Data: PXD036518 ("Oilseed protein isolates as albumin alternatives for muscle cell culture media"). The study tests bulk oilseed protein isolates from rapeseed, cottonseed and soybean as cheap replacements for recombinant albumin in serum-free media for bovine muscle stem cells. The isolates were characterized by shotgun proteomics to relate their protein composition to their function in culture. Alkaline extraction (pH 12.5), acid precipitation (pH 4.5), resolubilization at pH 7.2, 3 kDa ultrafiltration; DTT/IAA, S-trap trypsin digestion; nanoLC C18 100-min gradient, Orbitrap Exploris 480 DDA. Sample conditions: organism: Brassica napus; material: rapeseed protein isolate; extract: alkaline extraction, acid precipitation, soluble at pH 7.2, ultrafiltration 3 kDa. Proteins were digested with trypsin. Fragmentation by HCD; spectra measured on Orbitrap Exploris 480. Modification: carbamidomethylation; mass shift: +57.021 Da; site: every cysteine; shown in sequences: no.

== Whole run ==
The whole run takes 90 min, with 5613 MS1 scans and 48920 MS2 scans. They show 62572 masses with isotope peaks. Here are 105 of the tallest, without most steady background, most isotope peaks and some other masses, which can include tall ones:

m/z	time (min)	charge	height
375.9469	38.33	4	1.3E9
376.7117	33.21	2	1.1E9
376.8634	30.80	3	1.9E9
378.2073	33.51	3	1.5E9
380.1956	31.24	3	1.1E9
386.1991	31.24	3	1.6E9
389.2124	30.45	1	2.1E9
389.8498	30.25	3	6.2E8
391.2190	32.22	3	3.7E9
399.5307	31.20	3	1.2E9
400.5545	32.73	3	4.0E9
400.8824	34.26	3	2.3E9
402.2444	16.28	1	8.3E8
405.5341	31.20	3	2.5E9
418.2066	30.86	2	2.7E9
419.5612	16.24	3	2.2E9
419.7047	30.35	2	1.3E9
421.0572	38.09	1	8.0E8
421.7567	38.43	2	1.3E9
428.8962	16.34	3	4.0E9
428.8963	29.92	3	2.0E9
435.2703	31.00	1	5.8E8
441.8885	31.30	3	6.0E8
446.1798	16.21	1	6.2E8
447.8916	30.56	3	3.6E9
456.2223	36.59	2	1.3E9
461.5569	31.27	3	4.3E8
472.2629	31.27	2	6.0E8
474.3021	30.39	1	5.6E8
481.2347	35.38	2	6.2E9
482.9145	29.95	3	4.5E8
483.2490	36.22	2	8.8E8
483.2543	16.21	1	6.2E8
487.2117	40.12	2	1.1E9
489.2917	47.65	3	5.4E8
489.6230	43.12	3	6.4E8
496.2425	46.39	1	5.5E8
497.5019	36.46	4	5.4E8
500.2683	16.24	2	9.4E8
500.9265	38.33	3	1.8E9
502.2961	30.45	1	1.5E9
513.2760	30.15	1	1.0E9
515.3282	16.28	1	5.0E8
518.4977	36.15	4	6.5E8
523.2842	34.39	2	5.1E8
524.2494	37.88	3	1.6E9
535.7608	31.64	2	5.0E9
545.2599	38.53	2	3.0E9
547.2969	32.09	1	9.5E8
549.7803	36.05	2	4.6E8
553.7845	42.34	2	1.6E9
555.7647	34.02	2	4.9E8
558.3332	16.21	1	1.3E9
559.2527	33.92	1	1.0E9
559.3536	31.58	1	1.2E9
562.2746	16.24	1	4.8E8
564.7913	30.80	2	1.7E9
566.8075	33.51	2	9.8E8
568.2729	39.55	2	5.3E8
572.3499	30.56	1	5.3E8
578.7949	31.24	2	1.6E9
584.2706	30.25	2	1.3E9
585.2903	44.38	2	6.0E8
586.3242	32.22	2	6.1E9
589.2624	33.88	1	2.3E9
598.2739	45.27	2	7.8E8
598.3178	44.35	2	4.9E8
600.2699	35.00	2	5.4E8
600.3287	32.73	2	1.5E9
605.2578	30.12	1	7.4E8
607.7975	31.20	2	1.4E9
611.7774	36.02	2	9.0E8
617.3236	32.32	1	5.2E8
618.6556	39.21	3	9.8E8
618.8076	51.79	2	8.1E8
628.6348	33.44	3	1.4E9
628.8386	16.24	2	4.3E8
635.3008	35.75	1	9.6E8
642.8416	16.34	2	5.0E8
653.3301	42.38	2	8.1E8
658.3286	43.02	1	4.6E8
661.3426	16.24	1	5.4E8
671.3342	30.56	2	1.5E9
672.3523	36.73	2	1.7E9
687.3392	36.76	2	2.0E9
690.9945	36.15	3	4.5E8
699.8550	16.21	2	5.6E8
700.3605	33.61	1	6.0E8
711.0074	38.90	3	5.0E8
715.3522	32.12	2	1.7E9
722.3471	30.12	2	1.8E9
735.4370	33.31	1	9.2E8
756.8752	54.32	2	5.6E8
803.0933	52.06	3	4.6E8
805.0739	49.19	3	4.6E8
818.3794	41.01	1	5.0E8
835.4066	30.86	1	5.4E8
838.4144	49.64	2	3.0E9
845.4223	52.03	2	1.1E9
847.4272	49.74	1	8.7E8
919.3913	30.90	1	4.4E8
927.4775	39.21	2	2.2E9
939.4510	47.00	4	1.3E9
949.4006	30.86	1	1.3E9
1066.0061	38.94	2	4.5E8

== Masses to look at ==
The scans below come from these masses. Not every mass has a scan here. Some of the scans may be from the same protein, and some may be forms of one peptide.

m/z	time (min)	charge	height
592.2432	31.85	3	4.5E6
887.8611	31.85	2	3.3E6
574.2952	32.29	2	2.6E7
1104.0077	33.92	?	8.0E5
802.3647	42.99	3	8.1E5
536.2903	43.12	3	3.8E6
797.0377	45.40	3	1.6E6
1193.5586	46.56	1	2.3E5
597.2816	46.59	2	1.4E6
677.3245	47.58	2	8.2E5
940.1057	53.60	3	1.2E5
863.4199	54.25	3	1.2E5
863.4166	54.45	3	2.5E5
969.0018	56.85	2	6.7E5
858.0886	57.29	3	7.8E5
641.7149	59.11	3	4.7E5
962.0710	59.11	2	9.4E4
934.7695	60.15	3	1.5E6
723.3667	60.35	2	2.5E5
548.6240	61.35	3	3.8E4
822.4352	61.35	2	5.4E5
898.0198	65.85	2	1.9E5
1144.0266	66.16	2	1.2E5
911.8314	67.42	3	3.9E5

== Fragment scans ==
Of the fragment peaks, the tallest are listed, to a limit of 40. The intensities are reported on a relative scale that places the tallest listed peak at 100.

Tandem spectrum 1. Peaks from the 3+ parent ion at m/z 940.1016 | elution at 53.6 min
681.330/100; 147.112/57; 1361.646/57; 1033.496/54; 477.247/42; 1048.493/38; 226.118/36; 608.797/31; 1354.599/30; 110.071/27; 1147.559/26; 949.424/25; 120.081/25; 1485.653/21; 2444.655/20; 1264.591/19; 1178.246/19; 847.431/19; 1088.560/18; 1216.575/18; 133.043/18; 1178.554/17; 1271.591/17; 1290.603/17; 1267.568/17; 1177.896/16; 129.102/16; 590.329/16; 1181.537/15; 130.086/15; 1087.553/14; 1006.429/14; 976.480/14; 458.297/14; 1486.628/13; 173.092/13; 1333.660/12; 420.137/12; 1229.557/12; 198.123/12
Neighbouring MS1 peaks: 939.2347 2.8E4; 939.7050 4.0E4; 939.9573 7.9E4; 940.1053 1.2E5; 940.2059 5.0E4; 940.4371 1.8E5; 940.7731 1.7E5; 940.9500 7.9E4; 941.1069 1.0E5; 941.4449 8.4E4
What each peak is: 120.081 -> immonium F; 129.102 -> y1-H2O; 130.086 -> y1-NH3; 133.043 -> immonium C(cam); 147.112 -> y1; 477.247 -> y4; 590.329 -> y5; 608.797 -> b12-H2O++; 847.431 -> y7; 949.424 -> b9; 976.480 -> y8; 1033.496 -> y9; 1048.493 -> b10; 1147.559 -> b11; 1216.575 -> b12-H2O; 1267.568 -> y11; 1290.603 -> y12-CH4SO; 1333.660 -> b13; 1354.599 -> y12
Proposed sequence: SGFEEGKDVVVSVMSSM[Oxidation]GEEQICAVK (90%)
From: Translation initiation factor 5A C-terminal domain-containing protein (HID58_034828, A0ABQ8C356)

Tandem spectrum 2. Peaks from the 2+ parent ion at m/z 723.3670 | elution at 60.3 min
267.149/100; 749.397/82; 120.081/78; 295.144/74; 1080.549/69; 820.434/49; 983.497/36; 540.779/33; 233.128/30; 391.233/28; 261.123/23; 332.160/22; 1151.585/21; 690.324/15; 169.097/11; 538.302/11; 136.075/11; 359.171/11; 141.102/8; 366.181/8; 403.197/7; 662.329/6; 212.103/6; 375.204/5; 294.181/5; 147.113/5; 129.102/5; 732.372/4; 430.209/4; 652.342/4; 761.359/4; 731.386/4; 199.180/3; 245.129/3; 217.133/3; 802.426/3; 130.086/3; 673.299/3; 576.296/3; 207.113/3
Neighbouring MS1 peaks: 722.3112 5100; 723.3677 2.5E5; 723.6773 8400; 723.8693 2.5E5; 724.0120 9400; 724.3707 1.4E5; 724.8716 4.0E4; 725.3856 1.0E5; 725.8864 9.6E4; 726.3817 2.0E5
What each peak is: 120.081 -> immonium F; 129.102 -> y1-H2O; 130.086 -> y1-NH3; 136.075 -> immonium Y; 141.102 -> internal-AP-CO; 147.113 -> y1; 169.097 -> internal-AP; 212.103 -> internal-PN; 217.133 -> internal-FP-CO; 233.128 -> internal-PY-CO; 245.129 -> internal-FP; 261.123 -> internal-PY; 267.149 -> a2; 294.181 -> y2; 295.144 -> b2; 332.160 -> internal-APY; 359.171 -> internal-PNF; 366.181 -> b3; 375.204 -> y6++; 391.233 -> y3; 403.197 -> internal-APYA; 430.209 -> internal-APNF; 538.302 -> y4; 540.779 -> y9++; 576.296 -> y10++; 652.342 -> y5; 690.324 -> internal-PYAPNF; 732.372 -> y6-NH3; 749.397 -> y6; 820.434 -> y7; 983.497 -> y8; 1080.549 -> y9; 1151.585 -> y10
Proposed sequence: FFAPYAPNFPFK (99%)
From: Sinigrinase (HID58_063654, A0ABQ8A5Q6)

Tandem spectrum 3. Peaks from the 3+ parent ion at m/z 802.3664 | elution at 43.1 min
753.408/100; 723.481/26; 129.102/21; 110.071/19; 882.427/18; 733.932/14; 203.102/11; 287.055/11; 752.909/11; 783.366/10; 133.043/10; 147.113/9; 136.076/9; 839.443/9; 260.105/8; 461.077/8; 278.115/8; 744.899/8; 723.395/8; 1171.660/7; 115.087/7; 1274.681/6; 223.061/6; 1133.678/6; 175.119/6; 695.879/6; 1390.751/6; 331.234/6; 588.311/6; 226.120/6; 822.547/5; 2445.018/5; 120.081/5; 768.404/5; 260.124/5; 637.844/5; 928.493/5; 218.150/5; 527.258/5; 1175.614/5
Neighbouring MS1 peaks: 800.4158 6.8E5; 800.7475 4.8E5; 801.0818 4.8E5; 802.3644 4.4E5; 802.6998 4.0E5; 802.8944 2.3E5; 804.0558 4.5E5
What each peak is: 110.071 -> immonium H; 129.102 -> y1-H2O; 133.043 -> immonium C(cam); 136.076 -> immonium Y; 147.113 -> y1; 278.115 -> a3; 527.258 -> y4; 695.879 -> y12++; 768.404 -> y6; 839.443 -> y7; 1390.751 -> y12
Proposed sequence: TGM[Oxidation]EQCYEPLNNLAIQHNEK (45%); TGM[Oxidation]EQCYEPLNNLALQHNEK (45%)
From: Uncharacterized protein (HID58_028336, A0ABQ8CA25)
Likely interfering peptide: AASELSSHVPPVVLAK (2+), giving 218.150 -> y2; 331.234 -> y3; 723.481 -> y7; 783.366 -> b8; 822.547 -> y8; 1133.678 -> y11; 1175.614 -> b12; 1274.681 -> b13

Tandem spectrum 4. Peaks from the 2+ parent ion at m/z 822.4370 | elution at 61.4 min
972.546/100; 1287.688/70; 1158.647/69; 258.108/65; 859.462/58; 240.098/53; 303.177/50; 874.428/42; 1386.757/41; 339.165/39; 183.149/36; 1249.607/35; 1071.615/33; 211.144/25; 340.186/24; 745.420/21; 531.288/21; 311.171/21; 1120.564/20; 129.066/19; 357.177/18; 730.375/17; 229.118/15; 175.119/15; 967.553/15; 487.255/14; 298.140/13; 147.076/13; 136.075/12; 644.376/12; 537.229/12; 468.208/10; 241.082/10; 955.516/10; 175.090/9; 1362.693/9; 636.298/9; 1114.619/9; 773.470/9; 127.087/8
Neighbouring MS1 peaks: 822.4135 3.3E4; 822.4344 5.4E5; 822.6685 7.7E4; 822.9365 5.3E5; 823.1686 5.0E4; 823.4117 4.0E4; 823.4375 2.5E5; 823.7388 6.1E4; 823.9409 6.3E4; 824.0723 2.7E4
What each peak is: 129.066 -> internal-GA; 175.119 -> y1; 229.118 -> internal-VE; 240.098 -> b2-H2O; 241.082 -> b2-NH3; 258.108 -> b2; 303.177 -> y3; 339.165 -> b3-H2O; 357.177 -> b3; 468.208 -> b4-H2O; 531.288 -> y5; 644.376 -> y6; 745.420 -> y7; 859.462 -> y8; 955.516 -> y9-NH3; 972.546 -> y9; 1071.615 -> y10; 1158.647 -> y11; 1287.688 -> y12; 1386.757 -> y13
Proposed sequence: EQVESVINTIIDGAR (99%)
From: hypothetical protein (DARMORV10_C03P38310.1, A0A816I3S1)

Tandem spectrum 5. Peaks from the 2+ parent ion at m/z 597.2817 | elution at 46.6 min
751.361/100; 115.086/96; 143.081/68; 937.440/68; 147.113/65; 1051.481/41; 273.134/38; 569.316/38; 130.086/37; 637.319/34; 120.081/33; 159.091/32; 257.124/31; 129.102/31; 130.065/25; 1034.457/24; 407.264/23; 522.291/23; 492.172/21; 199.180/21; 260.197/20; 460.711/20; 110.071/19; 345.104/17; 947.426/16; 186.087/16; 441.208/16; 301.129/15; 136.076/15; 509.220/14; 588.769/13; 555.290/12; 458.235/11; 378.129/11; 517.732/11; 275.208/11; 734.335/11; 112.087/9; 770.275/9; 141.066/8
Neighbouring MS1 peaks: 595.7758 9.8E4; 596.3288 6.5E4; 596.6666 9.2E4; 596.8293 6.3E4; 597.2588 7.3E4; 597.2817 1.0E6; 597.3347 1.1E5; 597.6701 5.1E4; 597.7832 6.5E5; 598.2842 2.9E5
What each peak is: 115.086 -> a2; 120.081 -> immonium F; 129.102 -> y1-H2O; 130.086 -> y1-NH3; 143.081 -> b2; 147.113 -> y1; 159.091 -> immonium W; 186.087 -> internal-AN; 257.124 -> b3; 260.197 -> y2; 273.134 -> internal-NW-CO; 301.129 -> internal-NW; 345.104 -> internal-NDD; 378.129 -> internal-DDF; 407.264 -> y3; 460.711 -> y7-NH3++; 492.172 -> internal-NDDF; 517.732 -> y8-NH3++; 522.291 -> y4; 588.769 -> parent-NH3++; 637.319 -> y5; 734.335 -> y6-NH3; 751.361 -> y6; 770.275 -> b7-NH3; 937.440 -> y7; 1034.457 -> y8-NH3; 1051.481 -> y8
Proposed sequence: AANWNDDFIK (99%)
From: Uncharacterized protein (HID58_028336, A0ABQ8CA25)

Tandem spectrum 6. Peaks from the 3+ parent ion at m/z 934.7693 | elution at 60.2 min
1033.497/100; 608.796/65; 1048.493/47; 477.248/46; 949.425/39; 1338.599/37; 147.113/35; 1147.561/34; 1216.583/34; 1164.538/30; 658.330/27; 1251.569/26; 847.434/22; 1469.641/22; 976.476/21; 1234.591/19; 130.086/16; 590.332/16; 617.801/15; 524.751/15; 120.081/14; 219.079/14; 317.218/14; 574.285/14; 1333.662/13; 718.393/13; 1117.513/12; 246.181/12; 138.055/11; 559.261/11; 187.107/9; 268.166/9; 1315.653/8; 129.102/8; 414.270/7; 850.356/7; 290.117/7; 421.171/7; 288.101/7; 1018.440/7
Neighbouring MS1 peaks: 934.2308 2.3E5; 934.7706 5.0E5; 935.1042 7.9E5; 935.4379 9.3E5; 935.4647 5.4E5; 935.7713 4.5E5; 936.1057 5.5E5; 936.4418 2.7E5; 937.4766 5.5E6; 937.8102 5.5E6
Against scan 1, this peptide measures about 16.00 Da lighter. Recurring here: scan 1's b11, b13, y1, y4, y5, y7, y8 and y9. Moved by the same mass: scan 1's y11 to 1251.569, y12 to 1338.599.
What each peak is: 120.081 -> immonium F; 129.102 -> y1-H2O; 130.086 -> y1-NH3; 147.113 -> y1; 187.107 -> internal-VS; 219.079 -> internal-MS; 246.181 -> y2; 317.218 -> y3; 421.171 -> b4; 477.248 -> y4; 524.751 -> b10++; 574.285 -> b11++; 590.332 -> y5; 608.796 -> b12-H2O++; 617.801 -> b12++; 658.330 -> b13-H2O++; 718.393 -> y6; 847.434 -> y7; 850.356 -> b8; 949.425 -> b9; 976.476 -> y8; 1033.497 -> y9; 1048.493 -> b10; 1147.561 -> b11; 1164.538 -> y10; 1216.583 -> b12-H2O; 1234.591 -> b12; 1251.569 -> y11; 1315.653 -> b13-H2O; 1333.662 -> b13; 1338.599 -> y12; 1469.641 -> y13
Proposed sequence: SGFEEGKDVVVSVMSSMGEEQICAVK (99%)
From: Translation initiation factor 5A C-terminal domain-containing protein (HID58_034828, A0ABQ8C356)

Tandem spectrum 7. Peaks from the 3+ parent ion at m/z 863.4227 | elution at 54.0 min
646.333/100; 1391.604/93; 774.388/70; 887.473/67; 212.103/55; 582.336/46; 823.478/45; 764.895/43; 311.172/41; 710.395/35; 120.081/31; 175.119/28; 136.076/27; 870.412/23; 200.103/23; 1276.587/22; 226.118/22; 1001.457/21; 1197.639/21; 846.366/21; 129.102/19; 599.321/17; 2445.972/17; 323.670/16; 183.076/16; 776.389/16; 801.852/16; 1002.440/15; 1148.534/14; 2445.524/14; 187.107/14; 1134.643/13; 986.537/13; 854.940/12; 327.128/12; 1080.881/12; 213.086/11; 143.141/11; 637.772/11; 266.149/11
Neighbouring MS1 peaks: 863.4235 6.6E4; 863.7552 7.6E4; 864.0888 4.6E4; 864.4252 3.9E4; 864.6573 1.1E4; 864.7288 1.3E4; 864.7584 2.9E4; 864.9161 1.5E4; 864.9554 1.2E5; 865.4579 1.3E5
What each peak is: 120.081 -> immonium F; 175.119 -> y1; 183.076 -> b2-NH3; 200.103 -> b2; 212.103 -> internal-PN; 213.086 -> internal-DP; 226.118 -> internal-QP; 311.172 -> internal-PNV; 323.670 -> y5++; 327.128 -> internal-DPN; 582.336 -> y5-CH4SO; 599.321 -> y10++; 646.333 -> y5; 710.395 -> y6-CH4SO; 774.388 -> y6; 801.852 -> b15++; 823.478 -> y7-CH4SO; 870.412 -> b8; 887.473 -> y7; 986.537 -> y8; 1001.457 -> b9; 1148.534 -> b10; 1197.639 -> y10; 1276.587 -> b12; 1391.604 -> b13
Proposed sequence: AQESFGHLMFGADPNVIQPM[Oxidation]NIR (90%)
From: Uncharacterized protein (HID58_028336, A0ABQ8CA25)

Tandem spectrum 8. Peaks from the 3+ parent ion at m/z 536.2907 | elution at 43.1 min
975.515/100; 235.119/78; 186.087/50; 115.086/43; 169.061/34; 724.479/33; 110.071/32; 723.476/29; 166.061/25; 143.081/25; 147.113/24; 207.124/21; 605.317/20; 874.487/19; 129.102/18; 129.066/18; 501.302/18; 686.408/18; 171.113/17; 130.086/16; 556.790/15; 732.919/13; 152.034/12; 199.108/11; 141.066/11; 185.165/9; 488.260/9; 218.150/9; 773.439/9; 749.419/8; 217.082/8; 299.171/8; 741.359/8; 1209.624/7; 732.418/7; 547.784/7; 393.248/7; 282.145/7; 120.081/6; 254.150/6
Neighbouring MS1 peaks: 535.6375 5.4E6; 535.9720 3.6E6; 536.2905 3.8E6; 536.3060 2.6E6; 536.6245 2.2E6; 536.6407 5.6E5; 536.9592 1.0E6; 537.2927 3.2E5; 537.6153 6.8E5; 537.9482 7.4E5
What each peak is: 110.071 -> immonium H; 120.081 -> immonium F; 129.102 -> y1-H2O; 130.086 -> y1-NH3; 147.113 -> y1; 169.061 -> b2-NH3; 171.113 -> internal-GI; 186.087 -> b2; 207.124 -> internal-PH-CO; 235.119 -> internal-PH; 282.145 -> b3-NH3; 299.171 -> b3; 488.260 -> y9++; 501.302 -> y5; 547.784 -> y10-H2O++; 556.790 -> y10++; 605.317 -> y11++; 749.419 -> y7; 975.515 -> y9; 1209.624 -> y11
Proposed sequence: GQLVPHPETFPSGIK (99%)
From: Alpha-galactosidase (DARMORV10_A09P49270.1, A0A816PH61)

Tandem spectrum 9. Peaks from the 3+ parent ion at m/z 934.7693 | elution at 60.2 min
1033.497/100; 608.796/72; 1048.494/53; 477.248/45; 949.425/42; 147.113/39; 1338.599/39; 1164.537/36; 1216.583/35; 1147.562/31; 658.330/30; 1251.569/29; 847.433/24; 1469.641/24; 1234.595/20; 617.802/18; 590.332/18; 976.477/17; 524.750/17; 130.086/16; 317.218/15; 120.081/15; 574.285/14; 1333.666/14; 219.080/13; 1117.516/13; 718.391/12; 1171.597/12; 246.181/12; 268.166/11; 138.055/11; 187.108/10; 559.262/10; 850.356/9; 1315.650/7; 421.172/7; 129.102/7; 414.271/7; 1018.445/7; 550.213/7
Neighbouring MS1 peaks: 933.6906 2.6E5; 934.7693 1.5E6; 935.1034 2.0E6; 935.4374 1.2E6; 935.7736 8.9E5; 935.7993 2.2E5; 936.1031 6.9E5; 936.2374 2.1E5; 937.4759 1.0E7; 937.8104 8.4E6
Same precursor as scan 6 and at about the same time. Shared peaks include scan 6's y6, y7, y8, y9, y10, y11, y12 and y13.
What each peak is: 120.081 -> immonium F; 129.102 -> y1-H2O; 130.086 -> y1-NH3; 147.113 -> y1; 187.108 -> internal-VS; 219.080 -> internal-MS; 246.181 -> y2; 317.218 -> y3; 421.172 -> b4; 477.248 -> y4; 524.750 -> b10++; 550.213 -> b5; 574.285 -> b11++; 590.332 -> y5; 608.796 -> b12-H2O++; 617.802 -> b12++; 658.330 -> b13-H2O++; 718.391 -> y6; 847.433 -> y7; 850.356 -> b8; 949.425 -> b9; 976.477 -> y8; 1033.497 -> y9; 1048.494 -> b10; 1147.562 -> b11; 1164.537 -> y10; 1216.583 -> b12-H2O; 1234.595 -> b12; 1251.569 -> y11; 1315.650 -> b13-H2O; 1333.666 -> b13; 1338.599 -> y12; 1469.641 -> y13
Proposed sequence: SGFEEGKDVVVSVMSSMGEEQICAVK (99%)
From: Translation initiation factor 5A C-terminal domain-containing protein (HID58_034828, A0ABQ8C356)

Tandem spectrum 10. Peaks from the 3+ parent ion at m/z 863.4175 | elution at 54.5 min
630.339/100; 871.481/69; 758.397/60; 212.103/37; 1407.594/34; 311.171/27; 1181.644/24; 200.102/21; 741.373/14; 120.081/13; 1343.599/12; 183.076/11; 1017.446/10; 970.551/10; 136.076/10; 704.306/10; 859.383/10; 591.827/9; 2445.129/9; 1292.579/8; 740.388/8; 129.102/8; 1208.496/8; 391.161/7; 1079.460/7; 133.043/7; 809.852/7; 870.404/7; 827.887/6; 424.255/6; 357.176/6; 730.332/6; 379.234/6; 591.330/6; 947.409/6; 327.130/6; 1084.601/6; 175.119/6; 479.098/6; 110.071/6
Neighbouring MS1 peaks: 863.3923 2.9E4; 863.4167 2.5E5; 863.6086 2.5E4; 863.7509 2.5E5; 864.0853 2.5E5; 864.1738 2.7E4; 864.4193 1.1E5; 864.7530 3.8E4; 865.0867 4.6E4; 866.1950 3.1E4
Same precursor as scan 7 and at about the same time. A modification may sit on another residue here, which would move the fragments between the two sites. Recurring here: that scan's b2, b8 and y1.
What each peak is: 110.071 -> immonium H; 120.081 -> immonium F; 175.119 -> y1; 183.076 -> b2-NH3; 200.102 -> b2; 212.103 -> internal-PN; 311.171 -> internal-PNV; 327.130 -> internal-DPN; 391.161 -> internal-FGAD; 424.255 -> internal-PNVI; 591.330 -> y10++; 630.339 -> y5; 704.306 -> b13++; 741.373 -> y6-NH3; 758.397 -> y6; 809.852 -> b15++; 859.383 -> b16++; 870.404 -> b8; 871.481 -> y7; 970.551 -> y8; 1017.446 -> b9; 1084.601 -> y9; 1181.644 -> y10; 1292.579 -> b12; 1343.599 -> b13-CH4SO; 1407.594 -> b13
Proposed sequence: AQESFGHLM[Oxidation]FGADPNVIQPMNIR (99%)
From: Uncharacterized protein (HID58_028336, A0ABQ8CA25)

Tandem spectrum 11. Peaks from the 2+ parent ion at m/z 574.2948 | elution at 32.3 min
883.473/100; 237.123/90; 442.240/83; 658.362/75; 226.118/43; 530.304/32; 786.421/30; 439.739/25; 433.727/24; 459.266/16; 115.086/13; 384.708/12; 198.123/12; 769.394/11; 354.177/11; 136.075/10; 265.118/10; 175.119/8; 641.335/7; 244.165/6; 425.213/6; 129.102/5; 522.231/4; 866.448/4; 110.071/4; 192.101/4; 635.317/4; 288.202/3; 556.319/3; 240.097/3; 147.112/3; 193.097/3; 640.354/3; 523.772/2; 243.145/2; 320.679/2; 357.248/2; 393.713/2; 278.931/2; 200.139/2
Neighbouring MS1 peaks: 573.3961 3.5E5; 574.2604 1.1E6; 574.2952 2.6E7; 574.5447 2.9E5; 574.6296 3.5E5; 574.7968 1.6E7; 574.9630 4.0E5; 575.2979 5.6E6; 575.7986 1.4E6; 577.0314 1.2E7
What each peak is: 136.075 -> immonium Y; 175.119 -> y1; 198.123 -> internal-PQ-CO; 226.118 -> internal-PQ; 237.123 -> a2; 265.118 -> b2; 288.202 -> y2; 354.177 -> internal-PQQ; 393.713 -> y7++; 425.213 -> internal-PQQA; 433.727 -> y8-NH3++; 442.240 -> y8++; 459.266 -> y4; 523.772 -> y9++; 530.304 -> y5; 641.335 -> y6-NH3; 658.362 -> y6; 769.394 -> y7-NH3; 786.421 -> y7; 866.448 -> y8-NH3; 883.473 -> y8
Proposed sequence: TYPQQAGNIR (99%)
From: Translation initiation factor 5A C-terminal domain-containing protein (HID58_034828, A0ABQ8C356)

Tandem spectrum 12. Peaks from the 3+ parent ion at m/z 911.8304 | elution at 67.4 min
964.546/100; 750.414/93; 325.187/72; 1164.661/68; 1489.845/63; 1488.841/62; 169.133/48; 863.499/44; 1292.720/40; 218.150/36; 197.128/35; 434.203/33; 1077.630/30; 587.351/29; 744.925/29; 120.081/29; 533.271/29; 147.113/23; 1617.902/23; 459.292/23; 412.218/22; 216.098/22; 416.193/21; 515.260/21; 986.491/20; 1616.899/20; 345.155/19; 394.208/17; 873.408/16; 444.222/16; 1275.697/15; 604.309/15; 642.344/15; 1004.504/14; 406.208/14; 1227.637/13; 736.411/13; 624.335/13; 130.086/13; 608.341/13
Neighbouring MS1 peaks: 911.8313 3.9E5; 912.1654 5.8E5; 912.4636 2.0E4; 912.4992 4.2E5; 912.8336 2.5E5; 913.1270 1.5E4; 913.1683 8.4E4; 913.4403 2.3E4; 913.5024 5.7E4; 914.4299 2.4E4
What each peak is: 120.081 -> immonium F; 130.086 -> y1-NH3; 147.113 -> y1; 169.133 -> internal-PV-CO; 197.128 -> internal-PV; 216.098 -> b3; 218.150 -> y2; 325.187 -> internal-PVQ; 345.155 -> b4-H2O; 406.208 -> a5; 412.218 -> internal-PVQS; 416.193 -> b5-H2O; 434.203 -> b5; 459.292 -> y4; 515.260 -> b6-H2O; 533.271 -> b6; 587.351 -> y5; 604.309 -> b7; 736.411 -> y13-NH3++; 744.925 -> y13++; 750.414 -> y6; 863.499 -> y7; 873.408 -> b10-H2O; 964.546 -> y8; 986.491 -> b11-H2O; 1004.504 -> b11; 1077.630 -> y9; 1164.661 -> y10; 1227.637 -> b14-H2O; 1275.697 -> y11-NH3; 1292.720 -> y11; 1488.841 -> y13; 1489.845 -> y13 M+1; 1616.899 -> y15; 1617.902 -> y15 M+1
Proposed sequence: GASFAVADATLLGAPVQSLTLYQQIAK (99%)
From: a variant or close relative of Uncharacterized protein (HID58_028336, A0ABQ8CA25)

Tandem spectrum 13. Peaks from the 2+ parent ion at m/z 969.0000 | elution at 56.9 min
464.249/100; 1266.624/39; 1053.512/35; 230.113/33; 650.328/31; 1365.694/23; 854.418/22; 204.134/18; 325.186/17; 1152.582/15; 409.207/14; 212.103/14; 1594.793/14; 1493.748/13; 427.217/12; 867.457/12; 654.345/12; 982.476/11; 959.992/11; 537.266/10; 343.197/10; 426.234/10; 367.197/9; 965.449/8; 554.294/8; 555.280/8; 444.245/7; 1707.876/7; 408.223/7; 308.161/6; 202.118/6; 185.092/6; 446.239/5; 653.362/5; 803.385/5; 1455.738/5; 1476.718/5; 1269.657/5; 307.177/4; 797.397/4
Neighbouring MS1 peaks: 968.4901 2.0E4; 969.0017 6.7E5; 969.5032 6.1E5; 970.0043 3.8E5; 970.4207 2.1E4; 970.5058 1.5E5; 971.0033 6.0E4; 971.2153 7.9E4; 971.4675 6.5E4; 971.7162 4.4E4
What each peak is: 202.118 -> a2; 204.134 -> y2; 212.103 -> b2-H2O; 230.113 -> b2; 325.186 -> b3-H2O; 343.197 -> b3; 367.197 -> y3; 426.234 -> b4-H2O; 427.217 -> b4-NH3; 444.245 -> b4; 446.239 -> y4-H2O; 464.249 -> y4; 554.294 -> b5-H2O; 555.280 -> b5-NH3; 650.328 -> y5; 653.362 -> b6-H2O; 654.345 -> b6-NH3; 797.397 -> y6; 854.418 -> y7; 867.457 -> b8-NH3; 959.992 -> parent-H2O++; 965.449 -> y8-NH3; 982.476 -> y8; 1053.512 -> y9; 1152.582 -> y10; 1266.624 -> y11; 1269.657 -> b12-H2O; 1365.694 -> y12; 1455.738 -> b13-H2O; 1476.718 -> y13-NH3; 1493.748 -> y13; 1594.793 -> y14; 1707.876 -> y15
Proposed sequence: QTLTQVNVAQGFWPYGK (99%)
From: Uncharacterized protein (HID58_028336, A0ABQ8CA25)

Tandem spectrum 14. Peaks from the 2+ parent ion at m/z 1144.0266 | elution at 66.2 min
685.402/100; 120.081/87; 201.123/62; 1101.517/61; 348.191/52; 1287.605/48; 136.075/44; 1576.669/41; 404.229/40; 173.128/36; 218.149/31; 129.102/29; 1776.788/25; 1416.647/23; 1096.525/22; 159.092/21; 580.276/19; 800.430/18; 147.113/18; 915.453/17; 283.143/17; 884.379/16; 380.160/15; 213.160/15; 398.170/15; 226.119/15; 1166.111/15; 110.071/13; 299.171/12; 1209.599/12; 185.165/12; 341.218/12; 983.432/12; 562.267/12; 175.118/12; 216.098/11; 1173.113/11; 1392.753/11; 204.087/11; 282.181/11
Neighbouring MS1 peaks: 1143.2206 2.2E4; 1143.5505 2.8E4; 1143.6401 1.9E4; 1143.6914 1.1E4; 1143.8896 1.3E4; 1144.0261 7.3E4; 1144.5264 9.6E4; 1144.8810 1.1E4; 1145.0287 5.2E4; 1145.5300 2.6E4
What each peak is: 120.081 -> immonium F; 129.102 -> y1-H2O; 136.075 -> immonium Y; 147.113 -> y1; 159.092 -> immonium W; 173.128 -> a2; 201.123 -> b2; 218.149 -> y2; 282.181 -> internal-PAL; 348.191 -> b3; 380.160 -> internal-FYS-H2O; 398.170 -> internal-FYS; 404.229 -> y3; 580.276 -> b5-H2O; 685.402 -> y6; 800.430 -> y7; 915.453 -> y8; 1101.517 -> y10; 1287.605 -> y11; 1416.647 -> y12; 1576.669 -> y13; 1776.788 -> y15
Proposed sequence: SIFYSLCEWGEDDPALWAK (99%)
From: a variant or close relative of Alpha-galactosidase (DARMORV10_A09P49270.1, A0A816PH61)

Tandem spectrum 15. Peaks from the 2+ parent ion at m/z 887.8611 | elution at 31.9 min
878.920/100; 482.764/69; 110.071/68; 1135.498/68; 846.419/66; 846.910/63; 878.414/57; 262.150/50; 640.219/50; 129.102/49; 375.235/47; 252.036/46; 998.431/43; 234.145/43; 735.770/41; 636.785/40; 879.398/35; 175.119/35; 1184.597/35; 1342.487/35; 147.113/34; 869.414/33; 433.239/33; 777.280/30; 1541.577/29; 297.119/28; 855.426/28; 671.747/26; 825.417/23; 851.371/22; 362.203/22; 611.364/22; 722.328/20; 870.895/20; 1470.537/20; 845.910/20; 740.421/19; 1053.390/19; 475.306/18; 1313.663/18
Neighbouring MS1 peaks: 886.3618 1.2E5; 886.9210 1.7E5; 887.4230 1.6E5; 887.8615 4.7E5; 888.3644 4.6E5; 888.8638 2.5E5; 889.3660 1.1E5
What each peak is: 110.071 -> immonium H; 129.102 -> y1-H2O; 147.113 -> y1; 234.145 -> y2; 362.203 -> y4; 433.239 -> y5; 636.785 -> y12++; 640.219 -> b5; 671.747 -> b11++; 722.328 -> y8; 735.770 -> b13++; 777.280 -> b6; 851.371 -> y9; 998.431 -> y10; 1053.390 -> b8; 1135.498 -> y11; 1342.487 -> b11; 1470.537 -> b13; 1541.577 -> b14
Proposed sequence: [Acetyl]-SDEEHHFESSDAGASK (99%)
From: Translation initiation factor 5A C-terminal domain-containing protein (HID58_034828, A0ABQ8C356)

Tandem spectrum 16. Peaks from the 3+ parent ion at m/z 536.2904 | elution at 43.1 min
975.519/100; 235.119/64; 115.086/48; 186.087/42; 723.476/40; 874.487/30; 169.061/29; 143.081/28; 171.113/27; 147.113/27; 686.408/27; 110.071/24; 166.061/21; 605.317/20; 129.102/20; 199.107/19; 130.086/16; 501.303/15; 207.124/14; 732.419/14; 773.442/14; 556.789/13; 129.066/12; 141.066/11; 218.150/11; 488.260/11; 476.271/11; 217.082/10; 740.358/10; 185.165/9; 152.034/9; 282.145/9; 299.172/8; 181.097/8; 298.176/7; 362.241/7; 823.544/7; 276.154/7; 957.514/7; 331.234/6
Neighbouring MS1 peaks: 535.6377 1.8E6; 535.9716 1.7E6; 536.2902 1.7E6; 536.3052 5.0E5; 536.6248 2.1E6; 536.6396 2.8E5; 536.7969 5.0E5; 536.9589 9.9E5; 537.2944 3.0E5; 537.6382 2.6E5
The same precursor as scan 8 and at about the same time. Shared peaks include scan 8's b2, b3, y1, y5, y9, y9++, y10++ and y11++.
What each peak is: 110.071 -> immonium H; 129.102 -> y1-H2O; 130.086 -> y1-NH3; 147.113 -> y1; 169.061 -> b2-NH3; 186.087 -> b2; 282.145 -> b3-NH3; 299.172 -> b3; 488.260 -> y9++; 501.303 -> y5; 556.789 -> y10++; 605.317 -> y11++; 975.519 -> y9
Proposed sequence: GQLVPHPETFPSGIK (99%)
From: Alpha-galactosidase (DARMORV10_A09P49270.1, A0A816PH61)

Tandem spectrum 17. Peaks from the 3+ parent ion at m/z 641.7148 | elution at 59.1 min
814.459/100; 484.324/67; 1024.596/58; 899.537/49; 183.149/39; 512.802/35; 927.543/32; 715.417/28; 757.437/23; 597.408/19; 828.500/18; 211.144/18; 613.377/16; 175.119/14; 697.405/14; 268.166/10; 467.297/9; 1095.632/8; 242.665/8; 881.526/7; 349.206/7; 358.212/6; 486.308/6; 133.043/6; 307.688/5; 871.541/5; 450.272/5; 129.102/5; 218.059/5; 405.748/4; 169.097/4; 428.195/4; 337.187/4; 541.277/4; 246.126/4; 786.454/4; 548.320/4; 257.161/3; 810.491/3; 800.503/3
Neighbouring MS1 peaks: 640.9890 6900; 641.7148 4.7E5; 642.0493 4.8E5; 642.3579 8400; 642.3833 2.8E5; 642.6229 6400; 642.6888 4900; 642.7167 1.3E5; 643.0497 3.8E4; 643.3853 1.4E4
What each peak is: 133.043 -> immonium C(cam); 169.097 -> internal-AP; 175.119 -> y1; 183.149 -> internal-PL-CO; 211.144 -> internal-PL; 218.059 -> internal-GC; 242.665 -> y4++; 257.161 -> y2-NH3; 268.166 -> internal-PLG; 307.688 -> b5++; 349.206 -> b6-H2O++; 358.212 -> b6++; 405.748 -> b7-H2O++; 428.195 -> internal-PLGC; 450.272 -> b8++; 467.297 -> y4-NH3; 484.324 -> y4; 486.308 -> b4; 512.802 -> y9++; 541.277 -> internal-PLGCL; 548.320 -> y10++; 597.408 -> y5; 697.405 -> b6-H2O; 715.417 -> b6; 757.437 -> y6; 800.503 -> a7; 810.491 -> b7-H2O; 814.459 -> y7; 828.500 -> b7; 871.541 -> a8; 881.526 -> b8-H2O; 899.537 -> b8; 927.543 -> y8; 1024.596 -> y9; 1095.632 -> y10
Proposed sequence: KLMIQTLAPLGCLPIVR (99%)
From: Uncharacterized protein (HID58_028336, A0ABQ8CA25)

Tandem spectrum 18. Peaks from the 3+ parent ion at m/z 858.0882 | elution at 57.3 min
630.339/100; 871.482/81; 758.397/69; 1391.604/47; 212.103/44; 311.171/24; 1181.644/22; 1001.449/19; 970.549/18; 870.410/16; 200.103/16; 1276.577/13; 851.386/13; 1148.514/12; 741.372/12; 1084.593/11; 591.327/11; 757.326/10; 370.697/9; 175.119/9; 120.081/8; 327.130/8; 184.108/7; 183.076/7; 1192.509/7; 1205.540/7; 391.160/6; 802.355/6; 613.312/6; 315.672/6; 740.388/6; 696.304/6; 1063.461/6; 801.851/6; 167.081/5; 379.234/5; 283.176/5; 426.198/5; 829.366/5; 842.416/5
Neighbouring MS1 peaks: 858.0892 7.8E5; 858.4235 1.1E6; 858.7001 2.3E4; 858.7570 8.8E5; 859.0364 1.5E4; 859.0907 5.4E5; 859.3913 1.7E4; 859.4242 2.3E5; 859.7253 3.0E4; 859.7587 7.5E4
Relative to scan 10, the neutral mass is about 15.99 Da lighter. Shared peaks include that scan's y1, y5, y6, y7, y8, y9, y10 and y10++. Shifted by that mass, divided by the ion's charge: that scan's b9 to 1001.449, b12 to 1276.577, b13 to 1391.604, b13++ to 696.304, b15++ to 801.851.
What each peak is: 120.081 -> immonium F; 175.119 -> y1; 183.076 -> b2-NH3; 184.108 -> internal-PN-CO; 200.103 -> b2; 212.103 -> internal-PN; 311.171 -> internal-PNV; 315.672 -> y5++; 327.130 -> internal-DPN; 391.160 -> internal-FGAD; 426.198 -> internal-DPNV; 591.327 -> y10++; 613.312 -> y5-NH3; 630.339 -> y5; 696.304 -> b13++; 741.372 -> y6-NH3; 757.326 -> b7; 758.397 -> y6; 801.851 -> b15++; 802.355 -> b15++ M+1; 842.416 -> a8; 851.386 -> b16++; 870.410 -> b8; 871.482 -> y7; 970.549 -> y8; 1001.449 -> b9; 1084.593 -> y9; 1148.514 -> b10; 1181.644 -> y10; 1205.540 -> b11; 1276.577 -> b12; 1391.604 -> b13
Proposed sequence: AQESFGHLMFGADPNVIQPMNIR (99%)
From: Uncharacterized protein (HID58_028336, A0ABQ8CA25)

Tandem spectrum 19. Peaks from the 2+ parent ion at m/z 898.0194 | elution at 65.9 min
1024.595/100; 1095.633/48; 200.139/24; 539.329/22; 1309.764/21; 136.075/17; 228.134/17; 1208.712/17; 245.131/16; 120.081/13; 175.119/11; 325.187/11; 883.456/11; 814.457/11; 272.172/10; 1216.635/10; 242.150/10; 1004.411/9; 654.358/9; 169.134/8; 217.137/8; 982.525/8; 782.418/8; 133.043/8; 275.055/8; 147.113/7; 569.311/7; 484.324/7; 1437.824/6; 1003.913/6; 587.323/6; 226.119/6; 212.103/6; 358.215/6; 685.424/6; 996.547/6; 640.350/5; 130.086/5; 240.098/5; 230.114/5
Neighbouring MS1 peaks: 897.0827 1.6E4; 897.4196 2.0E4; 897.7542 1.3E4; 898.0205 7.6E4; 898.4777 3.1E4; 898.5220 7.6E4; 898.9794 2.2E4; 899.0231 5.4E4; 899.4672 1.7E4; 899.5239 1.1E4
Compared with scan 17, this peptide measures about 128.10 Da lighter. The peaks in common include that scan's y1, y4, y7, y9 and y10. Shifted by that mass: that scan's b4 to 358.215 (b3 here), b6 to 587.323 (b5 here).
What each peak is: 133.043 -> immonium C(cam); 175.119 -> y1; 212.103 -> internal-QT-H2O; 217.137 -> a2; 230.114 -> internal-QT; 242.150 -> internal-IQ; 245.131 -> b2; 358.215 -> b3; 484.324 -> y4; 569.311 -> b5-H2O; 587.323 -> b5; 814.457 -> y7; 1024.595 -> y9; 1095.633 -> y10; 1208.712 -> y11; 1309.764 -> y12; 1437.824 -> y13
Proposed sequence: LMIQTLAPLGCLPIVR (99%)
From: Uncharacterized protein (HID58_028336, A0ABQ8CA25)

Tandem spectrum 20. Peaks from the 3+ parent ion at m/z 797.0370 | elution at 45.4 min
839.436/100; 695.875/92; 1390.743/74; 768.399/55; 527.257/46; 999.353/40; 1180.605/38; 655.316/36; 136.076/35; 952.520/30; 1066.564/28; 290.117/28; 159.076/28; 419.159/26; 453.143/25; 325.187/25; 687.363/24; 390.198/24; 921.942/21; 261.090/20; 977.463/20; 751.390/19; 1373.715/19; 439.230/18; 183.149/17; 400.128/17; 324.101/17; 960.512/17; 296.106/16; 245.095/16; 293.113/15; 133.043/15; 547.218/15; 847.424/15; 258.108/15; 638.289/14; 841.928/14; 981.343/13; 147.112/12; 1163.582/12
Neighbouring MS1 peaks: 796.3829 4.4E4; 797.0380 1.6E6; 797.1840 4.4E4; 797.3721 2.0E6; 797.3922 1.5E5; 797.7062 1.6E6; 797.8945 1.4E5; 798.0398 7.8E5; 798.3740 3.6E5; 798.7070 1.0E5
What each peak is: 133.043 -> immonium C(cam); 136.076 -> immonium Y; 147.112 -> y1; 159.076 -> b2; 258.108 -> internal-EQ; 261.090 -> internal-ME; 290.117 -> b3; 293.113 -> internal-YE; 296.106 -> internal-CY-CO; 324.101 -> internal-CY; 325.187 -> internal-PLN; 390.198 -> y3; 419.159 -> b4; 439.230 -> internal-PLNN; 453.143 -> internal-CYE; 527.257 -> y4; 547.218 -> b5; 638.289 -> y5-NH3; 655.316 -> y5; 687.363 -> y12-NH3++; 695.875 -> y12++; 751.390 -> y13-H2O++; 768.399 -> y6; 839.436 -> y7; 841.928 -> y14++; 921.942 -> y15++; 952.520 -> y8; 977.463 -> y16-NH3++; 981.343 -> b8-H2O; 999.353 -> b8; 1066.564 -> y9; 1163.582 -> y10-NH3; 1180.605 -> y10; 1373.715 -> y12-NH3; 1390.743 -> y12
Proposed sequence: TGMEQCYEPLNNLAIQHNEK (50%); TGMEQCYEPLNNLALQHNEK (50%)
From: Uncharacterized protein (HID58_028336, A0ABQ8CA25)

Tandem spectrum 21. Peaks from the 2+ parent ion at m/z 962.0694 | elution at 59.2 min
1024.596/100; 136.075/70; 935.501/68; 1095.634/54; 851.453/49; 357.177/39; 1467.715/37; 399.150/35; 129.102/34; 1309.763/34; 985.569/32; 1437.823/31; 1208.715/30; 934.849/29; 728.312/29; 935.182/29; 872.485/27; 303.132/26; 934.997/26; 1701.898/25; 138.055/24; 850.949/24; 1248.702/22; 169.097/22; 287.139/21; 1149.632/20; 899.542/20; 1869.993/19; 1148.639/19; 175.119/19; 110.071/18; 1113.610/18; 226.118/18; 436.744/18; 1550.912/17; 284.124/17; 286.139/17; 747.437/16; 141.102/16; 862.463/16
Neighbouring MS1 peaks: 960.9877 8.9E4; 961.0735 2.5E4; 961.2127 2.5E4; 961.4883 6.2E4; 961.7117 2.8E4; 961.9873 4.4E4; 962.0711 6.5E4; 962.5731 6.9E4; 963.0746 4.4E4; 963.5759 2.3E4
Same neutral mass as scan 17, at another charge and at about the same time. Recurring here: scan 17's b8, y1, y9 and y10.
What each peak is: 175.119 -> y1; 899.542 -> b8; 1024.596 -> y9; 1095.634 -> y10; 1208.715 -> y11; 1309.763 -> y12; 1437.823 -> y13; 1550.912 -> y14
Proposed sequence: KLMIQTLAPLGCLPIVR (90%)
From: Uncharacterized protein (HID58_028336, A0ABQ8CA25)

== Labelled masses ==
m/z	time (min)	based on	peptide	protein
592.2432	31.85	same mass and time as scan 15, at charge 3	[Acetyl]-SDEEHHFESSDAGASK	Translation initiation factor 5A C-terminal domain-containing protein (A0ABQ8C356)
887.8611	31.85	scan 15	[Acetyl]-SDEEHHFESSDAGASK	Translation initiation factor 5A C-terminal domain-containing protein (A0ABQ8C356)
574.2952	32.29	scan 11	TYPQQAGNIR	Translation initiation factor 5A C-terminal domain-containing protein (A0ABQ8C356)
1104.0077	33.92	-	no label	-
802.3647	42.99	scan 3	TGM[Oxidation]EQCYEPLNNLAIQHNEK (I or L uncertain)	Uncharacterized protein (A0ABQ8CA25)
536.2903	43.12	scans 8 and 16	GQLVPHPETFPSGIK	Alpha-galactosidase (A0A816PH61)
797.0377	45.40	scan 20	TGMEQCYEPLNNLAIQHNEK (I or L uncertain)	Uncharacterized protein (A0ABQ8CA25)
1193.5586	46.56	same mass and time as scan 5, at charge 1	AANWNDDFIK	Uncharacterized protein (A0ABQ8CA25)
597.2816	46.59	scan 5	AANWNDDFIK	Uncharacterized protein (A0ABQ8CA25)
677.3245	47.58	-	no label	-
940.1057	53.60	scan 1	SGFEEGKDVVVSVMSSM[Oxidation]GEEQICAVK	Translation initiation factor 5A C-terminal domain-containing protein (A0ABQ8C356)
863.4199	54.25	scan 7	AQESFGHLMFGADPNVIQPM[Oxidation]NIR	Uncharacterized protein (A0ABQ8CA25)
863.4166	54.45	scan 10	AQESFGHLM[Oxidation]FGADPNVIQPMNIR	Uncharacterized protein (A0ABQ8CA25)
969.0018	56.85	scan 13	QTLTQVNVAQGFWPYGK	Uncharacterized protein (A0ABQ8CA25)
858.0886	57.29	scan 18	AQESFGHLMFGADPNVIQPMNIR	Uncharacterized protein (A0ABQ8CA25)
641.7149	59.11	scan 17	KLMIQTLAPLGCLPIVR	Uncharacterized protein (A0ABQ8CA25)
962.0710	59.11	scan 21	KLMIQTLAPLGCLPIVR	Uncharacterized protein (A0ABQ8CA25)
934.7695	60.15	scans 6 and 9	SGFEEGKDVVVSVMSSMGEEQICAVK	Translation initiation factor 5A C-terminal domain-containing protein (A0ABQ8C356)
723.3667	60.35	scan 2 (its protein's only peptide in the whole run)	FFAPYAPNFPFK	Sinigrinase (A0ABQ8A5Q6) (rests on one peptide)
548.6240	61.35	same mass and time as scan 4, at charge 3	EQVESVINTIIDGAR	hypothetical protein (A0A816I3S1)
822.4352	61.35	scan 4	EQVESVINTIIDGAR	hypothetical protein (A0A816I3S1)
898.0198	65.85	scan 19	LMIQTLAPLGCLPIVR	Uncharacterized protein (A0ABQ8CA25)
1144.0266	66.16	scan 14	SIFYSLCEWGEDDPALWAK	a variant or close relative of Alpha-galactosidase (A0A816PH61)
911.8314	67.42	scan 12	GASFAVADATLLGAPVQSLTLYQQIAK	a variant or close relative of Uncharacterized protein (A0ABQ8CA25)

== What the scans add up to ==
- Scans 1, 6, 9, 11 and 15: 3 peptides of Translation initiation factor 5A C-terminal domain-containing protein (HID58_034828, A0ABQ8C356). These scans cover residues 5-30 and 131-156 of its 870 residues.
- Scans 3, 5, 7, 10, 12, 13, 17, 18, 19, 20 and 21: 7 peptides of Uncharacterized protein (HID58_028336, A0ABQ8CA25) or of its close relatives.
- Scans 8, 14 and 16: 2 peptides of Alpha-galactosidase (DARMORV10_A09P49270.1, A0A816PH61) or of its close relatives.